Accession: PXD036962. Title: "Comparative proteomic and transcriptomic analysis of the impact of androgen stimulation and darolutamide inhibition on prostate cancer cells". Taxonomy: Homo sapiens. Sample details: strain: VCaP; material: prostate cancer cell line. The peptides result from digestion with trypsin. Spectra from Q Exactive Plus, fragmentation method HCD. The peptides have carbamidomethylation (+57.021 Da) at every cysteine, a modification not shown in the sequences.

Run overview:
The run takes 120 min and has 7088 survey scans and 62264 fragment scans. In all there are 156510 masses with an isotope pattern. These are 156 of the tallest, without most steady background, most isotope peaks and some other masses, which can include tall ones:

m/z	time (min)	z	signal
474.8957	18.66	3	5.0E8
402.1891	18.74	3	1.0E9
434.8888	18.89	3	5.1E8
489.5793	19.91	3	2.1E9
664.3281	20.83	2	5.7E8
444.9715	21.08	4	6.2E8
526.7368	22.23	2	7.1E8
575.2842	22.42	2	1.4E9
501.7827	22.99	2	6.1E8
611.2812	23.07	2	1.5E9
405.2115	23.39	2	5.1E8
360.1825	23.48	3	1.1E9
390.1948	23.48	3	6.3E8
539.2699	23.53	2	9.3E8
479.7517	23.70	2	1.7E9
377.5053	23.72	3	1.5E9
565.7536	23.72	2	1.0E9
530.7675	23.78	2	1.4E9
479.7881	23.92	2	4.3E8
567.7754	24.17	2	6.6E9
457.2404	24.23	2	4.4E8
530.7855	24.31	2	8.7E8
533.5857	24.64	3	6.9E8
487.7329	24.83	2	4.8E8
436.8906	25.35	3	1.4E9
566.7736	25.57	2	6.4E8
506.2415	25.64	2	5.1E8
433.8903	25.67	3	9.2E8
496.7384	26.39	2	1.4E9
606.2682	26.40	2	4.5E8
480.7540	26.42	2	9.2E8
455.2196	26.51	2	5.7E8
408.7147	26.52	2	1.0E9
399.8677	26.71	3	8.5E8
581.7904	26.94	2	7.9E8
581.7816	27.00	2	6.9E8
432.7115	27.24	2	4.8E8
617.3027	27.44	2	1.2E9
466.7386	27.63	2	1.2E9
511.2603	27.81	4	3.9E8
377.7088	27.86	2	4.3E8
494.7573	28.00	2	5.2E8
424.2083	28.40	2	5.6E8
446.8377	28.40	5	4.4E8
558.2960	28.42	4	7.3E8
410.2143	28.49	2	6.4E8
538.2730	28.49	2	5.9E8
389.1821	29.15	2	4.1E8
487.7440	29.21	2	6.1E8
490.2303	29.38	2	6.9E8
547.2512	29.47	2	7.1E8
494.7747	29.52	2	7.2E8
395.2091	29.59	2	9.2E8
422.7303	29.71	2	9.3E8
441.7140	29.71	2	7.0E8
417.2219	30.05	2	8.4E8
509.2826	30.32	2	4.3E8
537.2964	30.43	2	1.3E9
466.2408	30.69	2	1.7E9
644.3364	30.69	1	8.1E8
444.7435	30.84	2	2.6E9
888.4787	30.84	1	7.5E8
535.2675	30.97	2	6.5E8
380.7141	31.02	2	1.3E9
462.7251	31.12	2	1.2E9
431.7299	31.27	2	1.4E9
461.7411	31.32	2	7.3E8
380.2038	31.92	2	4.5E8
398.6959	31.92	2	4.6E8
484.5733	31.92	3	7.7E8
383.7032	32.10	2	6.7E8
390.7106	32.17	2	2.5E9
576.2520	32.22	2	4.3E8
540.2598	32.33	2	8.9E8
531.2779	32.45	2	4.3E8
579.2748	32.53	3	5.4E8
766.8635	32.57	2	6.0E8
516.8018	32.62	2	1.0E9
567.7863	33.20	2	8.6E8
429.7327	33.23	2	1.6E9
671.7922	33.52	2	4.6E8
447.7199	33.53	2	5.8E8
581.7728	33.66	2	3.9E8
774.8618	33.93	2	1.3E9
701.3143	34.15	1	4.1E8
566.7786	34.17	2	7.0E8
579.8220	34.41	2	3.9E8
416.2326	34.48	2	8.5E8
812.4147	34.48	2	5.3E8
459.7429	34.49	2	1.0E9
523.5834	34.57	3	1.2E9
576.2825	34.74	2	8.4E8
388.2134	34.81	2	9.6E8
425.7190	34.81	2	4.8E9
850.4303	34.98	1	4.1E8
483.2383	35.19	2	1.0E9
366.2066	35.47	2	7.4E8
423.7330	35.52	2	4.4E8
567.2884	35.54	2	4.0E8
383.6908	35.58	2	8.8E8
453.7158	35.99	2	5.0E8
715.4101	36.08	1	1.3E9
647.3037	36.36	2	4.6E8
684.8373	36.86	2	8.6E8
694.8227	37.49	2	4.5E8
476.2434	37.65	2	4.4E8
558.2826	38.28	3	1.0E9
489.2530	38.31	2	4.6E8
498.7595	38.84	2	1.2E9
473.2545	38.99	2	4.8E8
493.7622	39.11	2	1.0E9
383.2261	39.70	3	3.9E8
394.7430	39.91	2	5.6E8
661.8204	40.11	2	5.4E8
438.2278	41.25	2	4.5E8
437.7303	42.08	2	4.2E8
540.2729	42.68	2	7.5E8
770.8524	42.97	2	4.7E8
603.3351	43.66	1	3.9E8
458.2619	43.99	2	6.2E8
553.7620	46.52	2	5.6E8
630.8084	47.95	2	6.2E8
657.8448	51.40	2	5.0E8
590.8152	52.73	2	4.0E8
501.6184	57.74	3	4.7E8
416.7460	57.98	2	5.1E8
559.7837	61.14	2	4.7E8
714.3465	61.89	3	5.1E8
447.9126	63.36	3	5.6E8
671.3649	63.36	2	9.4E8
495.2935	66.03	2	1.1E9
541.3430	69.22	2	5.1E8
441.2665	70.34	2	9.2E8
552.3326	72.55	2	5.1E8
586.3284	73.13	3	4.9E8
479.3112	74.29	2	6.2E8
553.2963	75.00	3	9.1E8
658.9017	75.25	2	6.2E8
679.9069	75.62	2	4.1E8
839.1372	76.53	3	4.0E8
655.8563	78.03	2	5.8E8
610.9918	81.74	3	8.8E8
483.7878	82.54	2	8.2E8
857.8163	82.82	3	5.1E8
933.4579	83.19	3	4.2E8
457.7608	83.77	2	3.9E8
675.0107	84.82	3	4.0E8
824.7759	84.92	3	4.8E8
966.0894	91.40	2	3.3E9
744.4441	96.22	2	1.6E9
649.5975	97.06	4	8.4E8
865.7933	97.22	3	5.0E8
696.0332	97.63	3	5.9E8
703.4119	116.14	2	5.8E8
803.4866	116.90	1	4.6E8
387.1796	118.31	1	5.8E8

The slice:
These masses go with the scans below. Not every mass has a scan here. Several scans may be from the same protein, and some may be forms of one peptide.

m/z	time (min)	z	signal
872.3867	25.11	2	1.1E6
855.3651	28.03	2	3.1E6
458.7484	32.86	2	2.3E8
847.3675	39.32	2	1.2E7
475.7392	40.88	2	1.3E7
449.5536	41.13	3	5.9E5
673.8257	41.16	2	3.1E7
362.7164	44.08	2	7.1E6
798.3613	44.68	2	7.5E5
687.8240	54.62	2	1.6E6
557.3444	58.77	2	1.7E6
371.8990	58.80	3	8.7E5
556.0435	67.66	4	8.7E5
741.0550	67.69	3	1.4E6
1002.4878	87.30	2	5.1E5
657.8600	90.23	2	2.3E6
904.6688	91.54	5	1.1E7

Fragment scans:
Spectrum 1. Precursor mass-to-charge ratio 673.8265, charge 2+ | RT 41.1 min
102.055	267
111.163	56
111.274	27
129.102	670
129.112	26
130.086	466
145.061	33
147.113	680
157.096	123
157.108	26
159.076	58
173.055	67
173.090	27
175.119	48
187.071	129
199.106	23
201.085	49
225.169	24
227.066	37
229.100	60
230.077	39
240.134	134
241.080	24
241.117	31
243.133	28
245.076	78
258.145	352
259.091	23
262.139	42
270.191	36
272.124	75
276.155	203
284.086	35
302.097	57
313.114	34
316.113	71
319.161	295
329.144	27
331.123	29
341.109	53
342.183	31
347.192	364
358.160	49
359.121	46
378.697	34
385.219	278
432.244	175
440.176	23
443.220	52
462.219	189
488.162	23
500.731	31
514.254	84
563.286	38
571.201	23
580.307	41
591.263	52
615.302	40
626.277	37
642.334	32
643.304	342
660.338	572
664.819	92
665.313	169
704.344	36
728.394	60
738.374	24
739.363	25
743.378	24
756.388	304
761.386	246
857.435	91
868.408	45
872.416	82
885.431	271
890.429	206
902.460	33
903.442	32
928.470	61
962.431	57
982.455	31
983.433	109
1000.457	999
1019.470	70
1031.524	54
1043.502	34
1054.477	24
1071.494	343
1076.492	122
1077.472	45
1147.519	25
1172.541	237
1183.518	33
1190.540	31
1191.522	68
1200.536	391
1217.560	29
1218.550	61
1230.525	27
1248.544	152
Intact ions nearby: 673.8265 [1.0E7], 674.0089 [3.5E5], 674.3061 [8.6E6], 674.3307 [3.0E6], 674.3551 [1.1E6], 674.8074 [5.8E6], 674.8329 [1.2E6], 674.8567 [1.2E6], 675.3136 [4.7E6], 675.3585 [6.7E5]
Rank 1: RLDEELEDAEK
Assignment confidence: secure
Next best: none
Source protein: 26S proteasome non-ATPase regulatory subunit 6 (PSMD6, Q15008)
Peak annotations: 102.055 immonium E | 129.102 y1-H2O | 129.112 a1 | 130.086 y1-NH3 | 147.113 y1 | 159.076 int DA-CO | 173.090 int AE-CO | 187.071 int DA | 201.085 int AE | 227.066 int DE-H2O | 241.080 int EE-H2O | 243.133 int EL | 245.076 int DE | 258.145 y2-H2O | 259.091 int EE | 270.191 b2 | 276.155 y2 | 316.113 int EDA | 347.192 y3 | 358.160 int LDE | 378.697 b6++ | 385.219 b3 | 443.220 b7++ | 462.219 y4 | 500.731 b8++ | 591.263 y5 | 626.277 b5-NH3 | 643.304 b5 | 664.819 precursor-H2O++ | 665.313 precursor-NH3++ | 704.344 y6 | 728.394 a6 | 738.374 b6-H2O | 739.363 b6-NH3 | 756.388 b6 | 857.435 a7 | 868.408 b7-NH3 | 885.431 b7 | 962.431 y8 | 982.455 b8-H2O | 983.433 b8-NH3 | 1000.457 b8 | 1043.502 a9 | 1054.477 b9-NH3 | 1071.494 b9 | 1172.541 y10-H2O | 1183.518 b10-NH3 | 1190.540 y10 | 1200.536 b10

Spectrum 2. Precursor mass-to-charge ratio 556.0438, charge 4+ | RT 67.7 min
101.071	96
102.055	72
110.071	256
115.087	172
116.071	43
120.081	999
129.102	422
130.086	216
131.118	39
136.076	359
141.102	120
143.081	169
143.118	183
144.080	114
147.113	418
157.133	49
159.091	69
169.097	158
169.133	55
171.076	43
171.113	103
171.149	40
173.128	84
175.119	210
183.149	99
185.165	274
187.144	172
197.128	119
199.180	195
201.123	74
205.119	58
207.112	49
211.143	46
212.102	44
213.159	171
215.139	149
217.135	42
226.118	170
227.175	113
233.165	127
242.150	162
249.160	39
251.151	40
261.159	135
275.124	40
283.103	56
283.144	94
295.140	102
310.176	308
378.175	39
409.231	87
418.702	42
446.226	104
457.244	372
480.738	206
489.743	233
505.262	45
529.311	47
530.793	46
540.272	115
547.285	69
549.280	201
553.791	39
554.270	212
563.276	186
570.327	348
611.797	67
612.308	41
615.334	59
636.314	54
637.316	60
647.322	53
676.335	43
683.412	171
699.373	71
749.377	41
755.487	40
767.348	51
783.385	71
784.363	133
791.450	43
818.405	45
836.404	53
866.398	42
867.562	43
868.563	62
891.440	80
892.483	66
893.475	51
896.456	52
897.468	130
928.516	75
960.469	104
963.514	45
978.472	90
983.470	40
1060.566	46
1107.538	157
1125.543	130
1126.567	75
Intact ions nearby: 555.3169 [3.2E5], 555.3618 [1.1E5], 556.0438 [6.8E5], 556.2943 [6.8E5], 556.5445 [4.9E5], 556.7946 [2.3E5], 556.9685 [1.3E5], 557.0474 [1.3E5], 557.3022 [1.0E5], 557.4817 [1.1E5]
Rank 1: AAVVHHFESFPAGSTLIFYK
Assignment confidence: secure
Next best: none
Source protein: Torsin-1A-interacting protein 2 (TOR1AIP2, Q8NFQ8)
Peak annotations: 102.055 immonium E | 110.071 immonium H | 115.087 a2 | 120.081 immonium F | 129.102 y1-H2O | 130.086 y1-NH3 | 136.076 immonium Y | 141.102 int PA-CO | 143.081 b2 | 143.118 int AV-CO | 147.113 y1 | 169.097 int PA | 171.113 int AV | 187.144 int TL-CO | 197.128 int TL-H2O | 199.180 int LI-CO | 215.139 int TL | 226.118 int PAG | 227.175 int LI | 233.165 int IF-CO | 242.150 b3 | 261.159 int IF | 275.124 int HH | 310.176 y2 | 446.226 b8++ | 457.244 y3 | 480.738 b9-H2O++ | 489.743 b9++ | 554.270 b10-H2O++ | 563.276 b10++ | 570.327 y4 | 611.797 b11++ | 615.334 b6 | 647.322 b12++ | 683.412 y5 | 891.440 b8 | 928.516 y8 | 960.469 b9-H2O | 978.472 b9 | 1107.538 b10-H2O | 1125.543 b10

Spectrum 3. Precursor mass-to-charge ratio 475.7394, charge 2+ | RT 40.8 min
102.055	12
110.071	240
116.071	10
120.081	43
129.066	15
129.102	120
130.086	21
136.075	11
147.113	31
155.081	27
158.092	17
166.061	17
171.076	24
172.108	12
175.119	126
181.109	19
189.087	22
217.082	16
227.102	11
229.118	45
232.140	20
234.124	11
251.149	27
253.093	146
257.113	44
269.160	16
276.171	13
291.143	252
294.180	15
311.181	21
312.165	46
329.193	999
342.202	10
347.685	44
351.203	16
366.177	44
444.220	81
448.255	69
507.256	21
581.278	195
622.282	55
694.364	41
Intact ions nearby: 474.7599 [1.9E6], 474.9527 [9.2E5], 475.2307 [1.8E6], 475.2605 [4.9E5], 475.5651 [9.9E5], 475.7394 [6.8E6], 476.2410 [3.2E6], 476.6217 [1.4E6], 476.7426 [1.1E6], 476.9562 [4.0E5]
Rank 1: (fo)-DIIHDPGR
Assignment confidence: probable
Next best: none
Source protein: Large ribosomal subunit protein uL2 (RPL8, P62917)
Peak annotations: 110.071 immonium H | 155.081 int PG | 158.092 y1-NH3 | 175.119 y1 | 229.118 a2 | 232.140 y2 | 251.149 int IH | 253.093 int HD | 257.113 b2 | 291.143 y5++ | 311.181 y3-H2O | 312.165 y3-NH3 | 329.193 y3 | 342.202 a3 | 347.685 y6++ | 366.177 int IHD | 444.220 y4 | 507.256 b4 | 581.278 y5 | 622.282 b5 | 694.364 y6

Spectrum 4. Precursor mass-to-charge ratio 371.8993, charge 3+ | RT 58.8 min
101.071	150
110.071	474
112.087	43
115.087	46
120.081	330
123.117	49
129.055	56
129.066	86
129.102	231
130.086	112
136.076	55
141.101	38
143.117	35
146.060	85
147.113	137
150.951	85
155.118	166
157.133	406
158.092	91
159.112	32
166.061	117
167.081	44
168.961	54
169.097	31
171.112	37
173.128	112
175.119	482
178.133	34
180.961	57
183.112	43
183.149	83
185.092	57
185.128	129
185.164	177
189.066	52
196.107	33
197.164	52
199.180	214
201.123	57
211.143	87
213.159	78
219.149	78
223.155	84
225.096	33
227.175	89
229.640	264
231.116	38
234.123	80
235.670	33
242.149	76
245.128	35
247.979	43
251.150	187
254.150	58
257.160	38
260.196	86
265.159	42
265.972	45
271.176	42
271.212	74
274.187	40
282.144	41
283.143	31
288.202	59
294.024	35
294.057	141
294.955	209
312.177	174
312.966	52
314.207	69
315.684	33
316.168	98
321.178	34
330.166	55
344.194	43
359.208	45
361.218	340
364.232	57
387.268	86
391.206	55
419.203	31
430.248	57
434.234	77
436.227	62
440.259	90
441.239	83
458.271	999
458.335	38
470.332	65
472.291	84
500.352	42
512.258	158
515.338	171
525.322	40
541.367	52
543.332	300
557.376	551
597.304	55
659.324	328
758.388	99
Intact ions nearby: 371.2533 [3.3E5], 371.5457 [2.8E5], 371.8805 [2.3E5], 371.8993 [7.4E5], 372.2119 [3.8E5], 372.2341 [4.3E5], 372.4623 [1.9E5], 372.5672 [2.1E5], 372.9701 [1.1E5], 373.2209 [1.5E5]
Rank 1: KVMLALPSVR
Assignment confidence: secure
Next best: none
Source protein: Protein phosphatase 1 regulatory subunit 7 (PPP1R7, Q15435)
Peak annotations: 112.087 immonium R-NH3 | 158.092 y1-NH3 | 175.119 y1 | 211.143 b2-NH3 | 229.640 y4++ | 257.160 y2-NH3 | 274.187 y2 | 316.168 int MLA | 344.194 y3-NH3 | 359.208 b3 | 361.218 y3 | 440.259 y4-H2O | 458.271 y4 | 472.291 b4 | 515.338 a5 | 525.322 b5-H2O | 543.332 b5

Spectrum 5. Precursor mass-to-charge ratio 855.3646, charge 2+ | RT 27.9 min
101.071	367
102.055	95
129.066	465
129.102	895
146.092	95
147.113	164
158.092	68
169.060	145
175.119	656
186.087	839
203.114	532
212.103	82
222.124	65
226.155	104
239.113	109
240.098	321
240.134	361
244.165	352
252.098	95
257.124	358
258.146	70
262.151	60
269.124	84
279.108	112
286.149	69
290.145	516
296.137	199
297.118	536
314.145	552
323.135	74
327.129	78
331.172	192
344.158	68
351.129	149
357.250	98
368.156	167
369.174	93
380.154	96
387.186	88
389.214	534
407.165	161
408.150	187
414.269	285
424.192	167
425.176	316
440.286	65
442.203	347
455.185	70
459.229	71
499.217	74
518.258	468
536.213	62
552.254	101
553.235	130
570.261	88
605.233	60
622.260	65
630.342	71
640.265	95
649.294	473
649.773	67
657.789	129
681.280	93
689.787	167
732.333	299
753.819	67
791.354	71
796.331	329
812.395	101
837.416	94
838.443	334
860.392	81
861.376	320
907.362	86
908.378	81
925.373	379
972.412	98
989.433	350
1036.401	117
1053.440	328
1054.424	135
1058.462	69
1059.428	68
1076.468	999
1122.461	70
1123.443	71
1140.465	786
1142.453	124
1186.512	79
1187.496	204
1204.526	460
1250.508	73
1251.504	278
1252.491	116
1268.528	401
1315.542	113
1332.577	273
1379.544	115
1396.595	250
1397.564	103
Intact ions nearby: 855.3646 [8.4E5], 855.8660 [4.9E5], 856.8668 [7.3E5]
Rank 1: GAGQQQSQEM(ox)MEVDR
Assignment confidence: probable
Next best: none
Source protein: Protein phosphatase 1 regulatory subunit 7 (PPP1R7, Q15435)
Peak annotations: 101.071 a2 | 102.055 immonium E | 129.066 b2 | 158.092 a3 | 175.119 y1 | 186.087 b3 | 257.124 int QQ | 286.149 a4 | 290.145 y2 | 296.137 b4-H2O | 297.118 b4-NH3 | 314.145 b4 | 344.158 int QQS | 389.214 y3 | 424.192 b5-H2O | 425.176 b5-NH3 | 442.203 b5 | 518.258 y4 | 552.254 b6-H2O | 553.235 b6-NH3 | 570.261 b6 | 640.265 b7-NH3 | 649.294 y5 | 689.787 y11-H2O++ | 732.333 y6-CH4SO | 753.819 y12-H2O++ | 796.331 y6 | 861.376 y7-CH4SO | 907.362 y7-H2O | 925.373 y7 | 989.433 y8-CH4SO | 1036.401 y8-NH3 | 1053.440 y8 | 1076.468 y9-CH4SO | 1122.461 y9-H2O | 1123.443 y9-NH3 | 1140.465 y9 | 1204.526 y10-CH4SO | 1250.508 y10-H2O | 1251.504 y10-NH3 | 1268.528 y10 | 1332.577 y11-CH4SO | 1379.544 y11-NH3

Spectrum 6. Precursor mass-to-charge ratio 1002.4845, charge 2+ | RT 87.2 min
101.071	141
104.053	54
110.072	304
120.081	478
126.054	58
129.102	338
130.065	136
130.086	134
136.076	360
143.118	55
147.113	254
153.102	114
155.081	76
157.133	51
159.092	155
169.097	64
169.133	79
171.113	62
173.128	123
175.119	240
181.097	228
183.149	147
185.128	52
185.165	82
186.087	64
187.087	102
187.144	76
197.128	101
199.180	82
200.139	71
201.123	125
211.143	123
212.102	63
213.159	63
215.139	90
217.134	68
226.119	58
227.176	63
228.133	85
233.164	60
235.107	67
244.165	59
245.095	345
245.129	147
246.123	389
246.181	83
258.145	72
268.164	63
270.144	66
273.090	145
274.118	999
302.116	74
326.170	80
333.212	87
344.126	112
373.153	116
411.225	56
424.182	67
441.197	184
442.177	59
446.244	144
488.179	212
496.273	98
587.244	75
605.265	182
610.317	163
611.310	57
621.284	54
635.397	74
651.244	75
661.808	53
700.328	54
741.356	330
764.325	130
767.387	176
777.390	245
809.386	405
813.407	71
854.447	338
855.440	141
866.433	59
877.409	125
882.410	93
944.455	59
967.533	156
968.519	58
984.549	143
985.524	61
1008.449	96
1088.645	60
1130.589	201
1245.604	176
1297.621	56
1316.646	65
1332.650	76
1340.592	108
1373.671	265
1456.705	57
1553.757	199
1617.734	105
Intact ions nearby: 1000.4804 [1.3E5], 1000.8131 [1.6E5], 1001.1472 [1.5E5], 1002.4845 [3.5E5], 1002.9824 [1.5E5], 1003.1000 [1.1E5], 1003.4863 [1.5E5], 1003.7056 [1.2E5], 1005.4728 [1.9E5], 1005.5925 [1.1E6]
Rank 1: SWLPM(ox)GADYIIMNYSVK
Assignment confidence: secure
Next best: none
Source protein: START domain-containing protein 10 (STARD10, Q9Y365)
Peak annotations: 104.053 immonium M | 129.102 y1-H2O | 130.086 y1-NH3 | 136.076 immonium Y | 147.113 y1 | 159.092 immonium W | 246.123 a2 | 246.181 y2 | 274.118 b2 | 302.116 int PM(ox)G | 333.212 y3 | 373.153 int PM(ox)GA | 488.179 int PM(ox)GAD | 496.273 y4 | 610.317 y5 | 651.244 int PM(ox)GADY | 741.356 y6 | 777.390 y14-CH4SO++ | 809.386 y14++ | 854.447 y7 | 967.533 y8 | 1130.589 y9 | 1245.604 y10 | 1316.646 y11 | 1373.671 y12 | 1456.705 y13-CH4SO | 1553.757 y14-CH4SO

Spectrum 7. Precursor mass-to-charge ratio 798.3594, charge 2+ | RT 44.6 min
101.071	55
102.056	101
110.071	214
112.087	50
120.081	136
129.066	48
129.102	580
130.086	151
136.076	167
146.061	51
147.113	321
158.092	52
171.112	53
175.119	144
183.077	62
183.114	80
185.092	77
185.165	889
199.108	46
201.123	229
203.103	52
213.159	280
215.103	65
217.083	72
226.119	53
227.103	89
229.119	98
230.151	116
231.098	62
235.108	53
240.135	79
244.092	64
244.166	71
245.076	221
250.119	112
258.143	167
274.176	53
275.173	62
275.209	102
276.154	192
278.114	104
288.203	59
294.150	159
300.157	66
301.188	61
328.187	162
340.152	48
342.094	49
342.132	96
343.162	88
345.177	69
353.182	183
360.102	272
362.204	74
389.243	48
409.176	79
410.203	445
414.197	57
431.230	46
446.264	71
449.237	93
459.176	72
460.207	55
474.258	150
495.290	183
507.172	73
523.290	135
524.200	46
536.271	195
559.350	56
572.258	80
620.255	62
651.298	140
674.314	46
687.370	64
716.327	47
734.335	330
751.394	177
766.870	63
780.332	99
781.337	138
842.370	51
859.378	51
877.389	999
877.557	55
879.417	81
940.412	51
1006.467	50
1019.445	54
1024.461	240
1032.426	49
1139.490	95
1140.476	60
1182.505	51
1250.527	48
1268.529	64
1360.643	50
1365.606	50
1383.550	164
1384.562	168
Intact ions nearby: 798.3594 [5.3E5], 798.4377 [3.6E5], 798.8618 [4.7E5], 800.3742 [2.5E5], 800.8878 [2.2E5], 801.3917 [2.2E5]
Rank 1: LVDEDFPEDSSSQK
Assignment confidence: secure
Next best: none
Source protein: RAB7A-interacting MON1-CCZ1 complex subunit 1 (RIMOC1, A6NDU8)
Peak annotations: 101.071 immonium Q | 102.056 immonium E | 120.081 immonium F | 129.102 y1-H2O | 130.086 y1-NH3 | 147.113 y1 | 185.165 a2 | 213.159 b2 | 258.143 y2-NH3 | 275.173 y2 | 328.187 b3 | 342.094 int DED-H2O | 342.132 int PED | 345.177 y3-NH3 | 360.102 int DED | 362.204 y3 | 431.230 y4-H2O | 449.237 y4 | 459.176 int VDED | 507.172 int DEDF | 536.271 y5 | 572.258 b5 | 651.298 y6 | 780.332 y7 | 859.378 y8-H2O | 877.389 y8 | 1024.461 y9 | 1139.490 y10 | 1250.527 y11-H2O | 1268.529 y11 | 1383.550 y12 | 1384.562 y12 isotope

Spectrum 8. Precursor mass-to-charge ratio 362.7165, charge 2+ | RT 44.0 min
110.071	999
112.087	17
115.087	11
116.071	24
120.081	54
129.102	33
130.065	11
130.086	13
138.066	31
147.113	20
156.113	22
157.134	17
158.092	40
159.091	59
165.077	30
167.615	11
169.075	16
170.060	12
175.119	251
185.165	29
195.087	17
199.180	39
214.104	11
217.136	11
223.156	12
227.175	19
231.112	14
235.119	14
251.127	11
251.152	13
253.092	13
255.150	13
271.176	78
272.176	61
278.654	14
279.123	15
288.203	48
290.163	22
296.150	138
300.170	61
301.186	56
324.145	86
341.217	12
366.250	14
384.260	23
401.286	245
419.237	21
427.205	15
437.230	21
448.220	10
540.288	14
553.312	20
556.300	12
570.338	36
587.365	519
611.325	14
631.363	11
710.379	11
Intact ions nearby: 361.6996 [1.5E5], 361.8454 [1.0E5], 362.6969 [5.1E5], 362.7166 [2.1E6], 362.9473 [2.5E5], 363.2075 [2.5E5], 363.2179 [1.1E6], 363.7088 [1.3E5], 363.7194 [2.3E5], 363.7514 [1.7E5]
Rank 1: GKGGHLR
Assignment confidence: probable
Next best: none
Source protein: Protein bassoon (BSN, Q9UPA5)
Peak annotations: 110.071 immonium H | 112.087 immonium R-NH3 | 158.092 y1-NH3 | 175.119 y1 | 195.087 int GH | 223.156 int HL-CO | 251.152 int HL | 271.176 y2-NH3 | 288.203 y2 | 300.170 b4 | 437.230 b5

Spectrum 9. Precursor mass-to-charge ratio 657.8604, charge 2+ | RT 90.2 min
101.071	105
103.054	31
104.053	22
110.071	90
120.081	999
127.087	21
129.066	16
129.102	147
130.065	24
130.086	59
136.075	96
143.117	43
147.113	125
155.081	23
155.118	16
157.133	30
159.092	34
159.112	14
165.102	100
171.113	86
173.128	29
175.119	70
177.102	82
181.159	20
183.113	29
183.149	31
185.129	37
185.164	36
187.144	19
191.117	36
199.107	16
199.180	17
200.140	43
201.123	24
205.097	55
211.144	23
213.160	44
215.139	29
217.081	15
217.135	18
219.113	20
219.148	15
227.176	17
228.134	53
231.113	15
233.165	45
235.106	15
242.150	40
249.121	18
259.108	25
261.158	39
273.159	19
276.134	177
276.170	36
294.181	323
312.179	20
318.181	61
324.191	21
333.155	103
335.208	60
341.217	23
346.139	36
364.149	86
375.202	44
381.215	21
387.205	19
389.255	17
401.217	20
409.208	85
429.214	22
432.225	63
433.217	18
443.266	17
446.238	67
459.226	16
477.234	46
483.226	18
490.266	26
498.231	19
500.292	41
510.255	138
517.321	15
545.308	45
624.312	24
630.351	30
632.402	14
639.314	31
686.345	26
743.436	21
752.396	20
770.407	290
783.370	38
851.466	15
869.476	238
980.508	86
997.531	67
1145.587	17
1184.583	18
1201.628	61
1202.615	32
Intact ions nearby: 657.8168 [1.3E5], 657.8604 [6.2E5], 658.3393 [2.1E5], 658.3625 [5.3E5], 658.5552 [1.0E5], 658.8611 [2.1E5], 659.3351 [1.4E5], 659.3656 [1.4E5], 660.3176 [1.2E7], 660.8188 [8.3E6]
Rank 1: LGFQVIFTDFK
Assignment confidence: secure
Next best: none
Source protein: TATA box-binding protein-like 1 (TBPL1, P62380)
Peak annotations: 101.071 immonium Q | 120.081 immonium F | 129.102 y1-H2O | 130.086 y1-NH3 | 143.117 a2 | 147.113 y1 | 171.113 b2 | 177.102 int GF-CO | 185.164 int VI-CO | 200.140 int QV-CO | 205.097 int GF | 213.160 int VI | 217.081 int TD | 228.134 int QV | 231.113 int FT-H2O | 233.165 int IF-CO | 249.121 int FT | 261.158 int IF | 276.134 int FQ | 276.170 y2-H2O | 294.181 y2 | 318.181 b3 | 333.155 int GFQ | 341.217 int QVI | 346.139 int FTD-H2O | 364.149 int FTD | 375.202 int FQV | 409.208 y3 | 429.214 b4-NH3 | 432.225 int GFQV | 446.238 b4 | 477.234 int IFTD | 490.266 y8-H2O++ | 510.255 y4 | 545.308 b5 | 639.314 y5-H2O | 752.396 y6-H2O | 770.407 y6 | 851.466 y7-H2O | 869.476 y7 | 980.508 y8-NH3 | 997.531 y8 | 1201.628 y10

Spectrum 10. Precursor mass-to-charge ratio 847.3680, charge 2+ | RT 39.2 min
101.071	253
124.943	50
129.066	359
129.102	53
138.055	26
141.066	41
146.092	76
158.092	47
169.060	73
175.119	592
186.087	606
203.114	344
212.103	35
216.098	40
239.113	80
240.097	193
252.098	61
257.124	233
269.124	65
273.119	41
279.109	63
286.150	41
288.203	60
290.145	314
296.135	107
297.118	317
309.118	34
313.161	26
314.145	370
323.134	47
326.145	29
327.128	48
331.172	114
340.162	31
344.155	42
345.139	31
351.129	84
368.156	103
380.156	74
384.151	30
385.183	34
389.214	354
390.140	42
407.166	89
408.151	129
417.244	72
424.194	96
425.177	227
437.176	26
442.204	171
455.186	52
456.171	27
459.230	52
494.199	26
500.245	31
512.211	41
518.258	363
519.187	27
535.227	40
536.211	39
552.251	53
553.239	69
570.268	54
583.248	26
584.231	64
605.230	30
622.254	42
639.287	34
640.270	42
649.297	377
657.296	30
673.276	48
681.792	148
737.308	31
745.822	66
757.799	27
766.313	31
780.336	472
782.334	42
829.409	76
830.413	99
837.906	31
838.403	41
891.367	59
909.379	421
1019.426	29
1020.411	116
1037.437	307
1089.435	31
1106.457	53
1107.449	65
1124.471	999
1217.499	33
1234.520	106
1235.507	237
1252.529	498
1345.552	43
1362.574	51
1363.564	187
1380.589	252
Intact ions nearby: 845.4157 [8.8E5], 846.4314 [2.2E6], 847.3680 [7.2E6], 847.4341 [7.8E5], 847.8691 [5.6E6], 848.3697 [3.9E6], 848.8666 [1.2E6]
Compared with scan 5, this peptide measures about 15.99 Da lighter. Recurring here: that scan's b4, b5, b6, y1, y2, y3, y4 and y5. Moved by the same mass: that scan's y6 to 780.336, y7 to 909.379, y8 to 1037.437, y9 to 1124.471, y10 to 1252.529.
Rank 1: GAGQQQSQEMMEVDR
Assignment confidence: secure
Next best: none
Source protein: Protein phosphatase 1 regulatory subunit 7 (PPP1R7, Q15435)
Peak annotations: 101.071 a2 | 129.066 b2 | 158.092 a3 | 175.119 y1 | 186.087 b3 | 216.098 int QS | 257.124 int QQ | 273.119 y2-NH3 | 286.150 a4 | 290.145 y2 | 296.135 b4-H2O | 297.118 b4-NH3 | 314.145 b4 | 326.145 int QQS-H2O | 327.128 int SQE-H2O | 344.155 int QQS | 345.139 int SQE | 385.183 int QQQ | 389.214 y3 | 424.194 b5-H2O | 425.177 b5-NH3 | 442.204 b5 | 500.245 y4-H2O | 518.258 y4 | 552.251 b6-H2O | 553.239 b6-NH3 | 570.268 b6 | 639.287 b7-H2O | 640.270 b7-NH3 | 649.297 y5 | 657.296 b7 | 681.792 y11-H2O++ | 745.822 y12-H2O++ | 780.336 y6 | 891.367 y7-H2O | 909.379 y7 | 1019.426 y8-H2O | 1020.411 y8-NH3 | 1037.437 y8 | 1106.457 y9-H2O | 1107.449 y9-NH3 | 1124.471 y9 | 1234.520 y10-H2O | 1235.507 y10-NH3 | 1252.529 y10 | 1362.574 y11-H2O | 1363.564 y11-NH3 | 1380.589 y11

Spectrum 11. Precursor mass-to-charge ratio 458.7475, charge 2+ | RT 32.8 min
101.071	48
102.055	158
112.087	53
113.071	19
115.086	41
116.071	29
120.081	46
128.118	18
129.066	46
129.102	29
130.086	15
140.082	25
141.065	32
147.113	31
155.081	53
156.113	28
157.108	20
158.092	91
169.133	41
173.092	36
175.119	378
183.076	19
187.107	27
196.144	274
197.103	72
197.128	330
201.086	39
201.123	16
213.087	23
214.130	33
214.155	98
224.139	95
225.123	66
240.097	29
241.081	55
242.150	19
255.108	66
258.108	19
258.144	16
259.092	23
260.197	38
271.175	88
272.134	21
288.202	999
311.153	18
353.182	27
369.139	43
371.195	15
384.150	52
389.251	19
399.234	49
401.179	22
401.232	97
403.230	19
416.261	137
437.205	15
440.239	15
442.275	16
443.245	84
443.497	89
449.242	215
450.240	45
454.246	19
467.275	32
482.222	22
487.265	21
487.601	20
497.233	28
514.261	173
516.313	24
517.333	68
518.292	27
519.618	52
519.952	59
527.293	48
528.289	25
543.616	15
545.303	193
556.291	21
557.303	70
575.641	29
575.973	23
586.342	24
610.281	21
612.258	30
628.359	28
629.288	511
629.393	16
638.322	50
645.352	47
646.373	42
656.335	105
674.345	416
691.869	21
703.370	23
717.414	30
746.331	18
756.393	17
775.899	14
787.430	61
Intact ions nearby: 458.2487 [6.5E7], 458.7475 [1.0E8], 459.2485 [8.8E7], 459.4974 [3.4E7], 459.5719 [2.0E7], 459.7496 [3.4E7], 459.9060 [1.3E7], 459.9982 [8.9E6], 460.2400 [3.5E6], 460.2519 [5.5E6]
Rank 1: QLEEQLR picked at isotope +1
Assignment confidence: probable
Next best: ELDRDLR, outside chance
The fragments do not clearly separate these candidates.
Peak annotations for the first candidate: 101.071 a1 | 102.055 immonium E | 112.087 immonium R-NH3 | 157.108 y1-H2O | 158.092 y1-NH3 | 175.119 y1 | 214.155 a2 | 224.139 b2-H2O | 225.123 b2-NH3 | 240.097 int EQ-H2O | 241.081 int EE-H2O | 242.150 b2 | 258.108 int EQ | 259.092 int EE | 271.175 y2-NH3 | 288.202 y2 | 353.182 b3-H2O | 371.195 b3 | 399.234 y3-NH3 | 416.261 y3 | 449.242 precursor-H2O++ | 482.222 b4-H2O | 527.293 y4-H2O | 545.303 y4 | 610.281 b5-H2O | 656.335 y5-H2O | 674.345 y5 | 787.430 y6

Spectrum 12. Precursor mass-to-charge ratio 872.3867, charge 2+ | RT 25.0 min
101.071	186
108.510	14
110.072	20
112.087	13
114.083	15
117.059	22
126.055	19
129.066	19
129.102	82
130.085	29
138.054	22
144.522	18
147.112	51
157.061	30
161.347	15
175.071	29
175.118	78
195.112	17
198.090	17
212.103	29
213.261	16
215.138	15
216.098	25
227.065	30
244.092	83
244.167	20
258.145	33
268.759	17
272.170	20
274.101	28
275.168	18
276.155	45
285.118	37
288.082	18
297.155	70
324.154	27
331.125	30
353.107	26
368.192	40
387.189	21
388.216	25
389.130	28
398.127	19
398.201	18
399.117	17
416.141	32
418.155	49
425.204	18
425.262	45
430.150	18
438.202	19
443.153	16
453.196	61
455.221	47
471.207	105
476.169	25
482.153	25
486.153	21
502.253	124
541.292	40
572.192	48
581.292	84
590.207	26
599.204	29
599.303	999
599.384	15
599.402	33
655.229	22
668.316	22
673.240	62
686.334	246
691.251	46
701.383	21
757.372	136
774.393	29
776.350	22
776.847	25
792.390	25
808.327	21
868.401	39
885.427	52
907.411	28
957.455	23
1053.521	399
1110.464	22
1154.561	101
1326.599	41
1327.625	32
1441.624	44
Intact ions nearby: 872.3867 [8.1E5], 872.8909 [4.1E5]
Rank 1: SSQDGDTPAQASPPEEK
Assignment confidence: secure
Next best: none
Source protein: Rho GTPase-activating protein 27 (ARHGAP27, Q6ZUM4)
Peak annotations: 101.071 immonium Q | 129.102 y1-H2O | 130.085 y1-NH3 | 147.112 y1 | 157.061 b2-H2O | 175.071 b2 | 195.112 int PP | 216.098 int SQ | 244.092 int QD | 258.145 y2-H2O | 274.101 int GDT | 276.155 y2 | 285.118 b3-H2O | 288.082 int DGD | 297.155 int PAQ | 324.154 int PPE | 331.125 int SQD | 368.192 int PAQA | 387.189 y3-H2O | 389.130 int DGDT | 398.201 int TPAQ | 416.141 int QDGD | 418.155 b4 | 453.196 int PPEE | 455.221 int PAQAS | 502.253 y4 | 572.192 b6-H2O | 581.292 y5-H2O | 590.207 b6 | 599.303 y5 | 668.316 y6-H2O | 673.240 b7-H2O | 686.334 y6 | 691.251 b7 | 757.372 y7 | 776.350 y15-H2O++ | 776.847 y15-NH3++ | 868.401 y8-NH3 | 885.427 y8 | 1053.521 y10 | 1154.561 y11

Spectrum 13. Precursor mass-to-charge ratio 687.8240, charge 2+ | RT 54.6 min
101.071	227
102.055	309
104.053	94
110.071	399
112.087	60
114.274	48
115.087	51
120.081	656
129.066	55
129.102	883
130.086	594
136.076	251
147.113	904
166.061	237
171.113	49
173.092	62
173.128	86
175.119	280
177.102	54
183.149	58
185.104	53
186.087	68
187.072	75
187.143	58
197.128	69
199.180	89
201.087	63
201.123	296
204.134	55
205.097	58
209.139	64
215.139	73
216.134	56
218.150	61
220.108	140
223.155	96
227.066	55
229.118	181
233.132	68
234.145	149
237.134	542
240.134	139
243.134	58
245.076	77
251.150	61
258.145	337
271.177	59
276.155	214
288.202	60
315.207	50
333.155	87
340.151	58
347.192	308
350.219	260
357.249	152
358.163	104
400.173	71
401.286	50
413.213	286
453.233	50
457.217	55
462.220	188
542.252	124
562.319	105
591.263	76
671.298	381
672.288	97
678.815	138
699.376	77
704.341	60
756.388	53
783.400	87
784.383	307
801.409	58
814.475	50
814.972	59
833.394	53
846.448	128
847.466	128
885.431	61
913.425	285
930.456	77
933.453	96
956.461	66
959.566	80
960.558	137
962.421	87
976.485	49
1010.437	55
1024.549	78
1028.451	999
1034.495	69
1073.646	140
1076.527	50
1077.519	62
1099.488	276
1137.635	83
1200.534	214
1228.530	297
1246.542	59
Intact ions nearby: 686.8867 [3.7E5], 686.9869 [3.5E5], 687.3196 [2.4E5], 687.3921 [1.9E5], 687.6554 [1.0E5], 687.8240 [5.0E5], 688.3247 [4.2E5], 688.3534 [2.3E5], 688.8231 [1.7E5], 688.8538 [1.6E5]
Relative to scan 1, the neutral mass is about 27.99 Da heavier. Recurring here: that scan's y1, y2, y3, y4, y5, y6 and y8. Moved by the same mass, divided by the ion's charge: that scan's b3 to 413.213, b5 to 671.298, b6 to 784.383, b7 to 913.425, b7++ to 457.217.
Rank 1: (fo)-RLDEELEDAEK
Assignment confidence: probable
Next best: none
Source protein: 26S proteasome non-ATPase regulatory subunit 6 (PSMD6, Q15008)
Peak annotations: 102.055 immonium E | 112.087 immonium R-NH3 | 129.102 y1-H2O | 130.086 y1-NH3 | 147.113 y1 | 185.104 b1 | 258.145 y2-H2O | 276.155 y2 | 340.151 int LDE-H2O | 347.192 y3 | 358.163 int LDE | 413.213 b3 | 457.217 b7++ | 462.220 y4 | 542.252 b4 | 591.263 y5 | 671.298 b5 | 678.815 precursor-H2O++ | 704.341 y6 | 756.388 a6 | 784.383 b6 | 833.394 y7 | 885.431 a7 | 913.425 b7 | 962.421 y8 | 1010.437 b8-H2O | 1028.451 b8 | 1099.488 b9 | 1200.534 a10 | 1228.530 b10

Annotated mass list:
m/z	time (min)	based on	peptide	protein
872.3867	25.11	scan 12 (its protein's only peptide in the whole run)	SSQDGDTPAQASPPEEK	ARHGAP27 (rests on one peptide)
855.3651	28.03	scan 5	GAGQQQSQEM(ox)MEVDR	PPP1R7
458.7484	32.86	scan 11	QLEEQLR picked at isotope +1	-
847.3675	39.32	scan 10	GAGQQQSQEMMEVDR	PPP1R7
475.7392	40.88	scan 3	(fo)-DIIHDPGR	RPL8
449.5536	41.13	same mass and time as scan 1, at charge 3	RLDEELEDAEK	PSMD6
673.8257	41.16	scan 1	RLDEELEDAEK	PSMD6
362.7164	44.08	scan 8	GKGGHLR	BSN
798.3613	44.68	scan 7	LVDEDFPEDSSSQK	RIMOC1
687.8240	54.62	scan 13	(fo)-RLDEELEDAEK	PSMD6
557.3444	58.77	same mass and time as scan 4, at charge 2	KVMLALPSVR	PPP1R7
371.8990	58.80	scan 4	KVMLALPSVR	PPP1R7
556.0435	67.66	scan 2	AAVVHHFESFPAGSTLIFYK	TOR1AIP2
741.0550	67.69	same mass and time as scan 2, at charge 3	AAVVHHFESFPAGSTLIFYK	TOR1AIP2
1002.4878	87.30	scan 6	SWLPM(ox)GADYIIMNYSVK	STARD10
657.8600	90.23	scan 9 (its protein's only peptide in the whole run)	LGFQVIFTDFK	TBPL1 (rests on one peptide)
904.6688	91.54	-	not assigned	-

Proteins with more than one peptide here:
- Scans 4, 5 and 10: 2 peptides of Protein phosphatase 1 regulatory subunit 7 (PPP1R7, Q15435). These scans cover residues 6-20 and 342-351 of its 360 residues.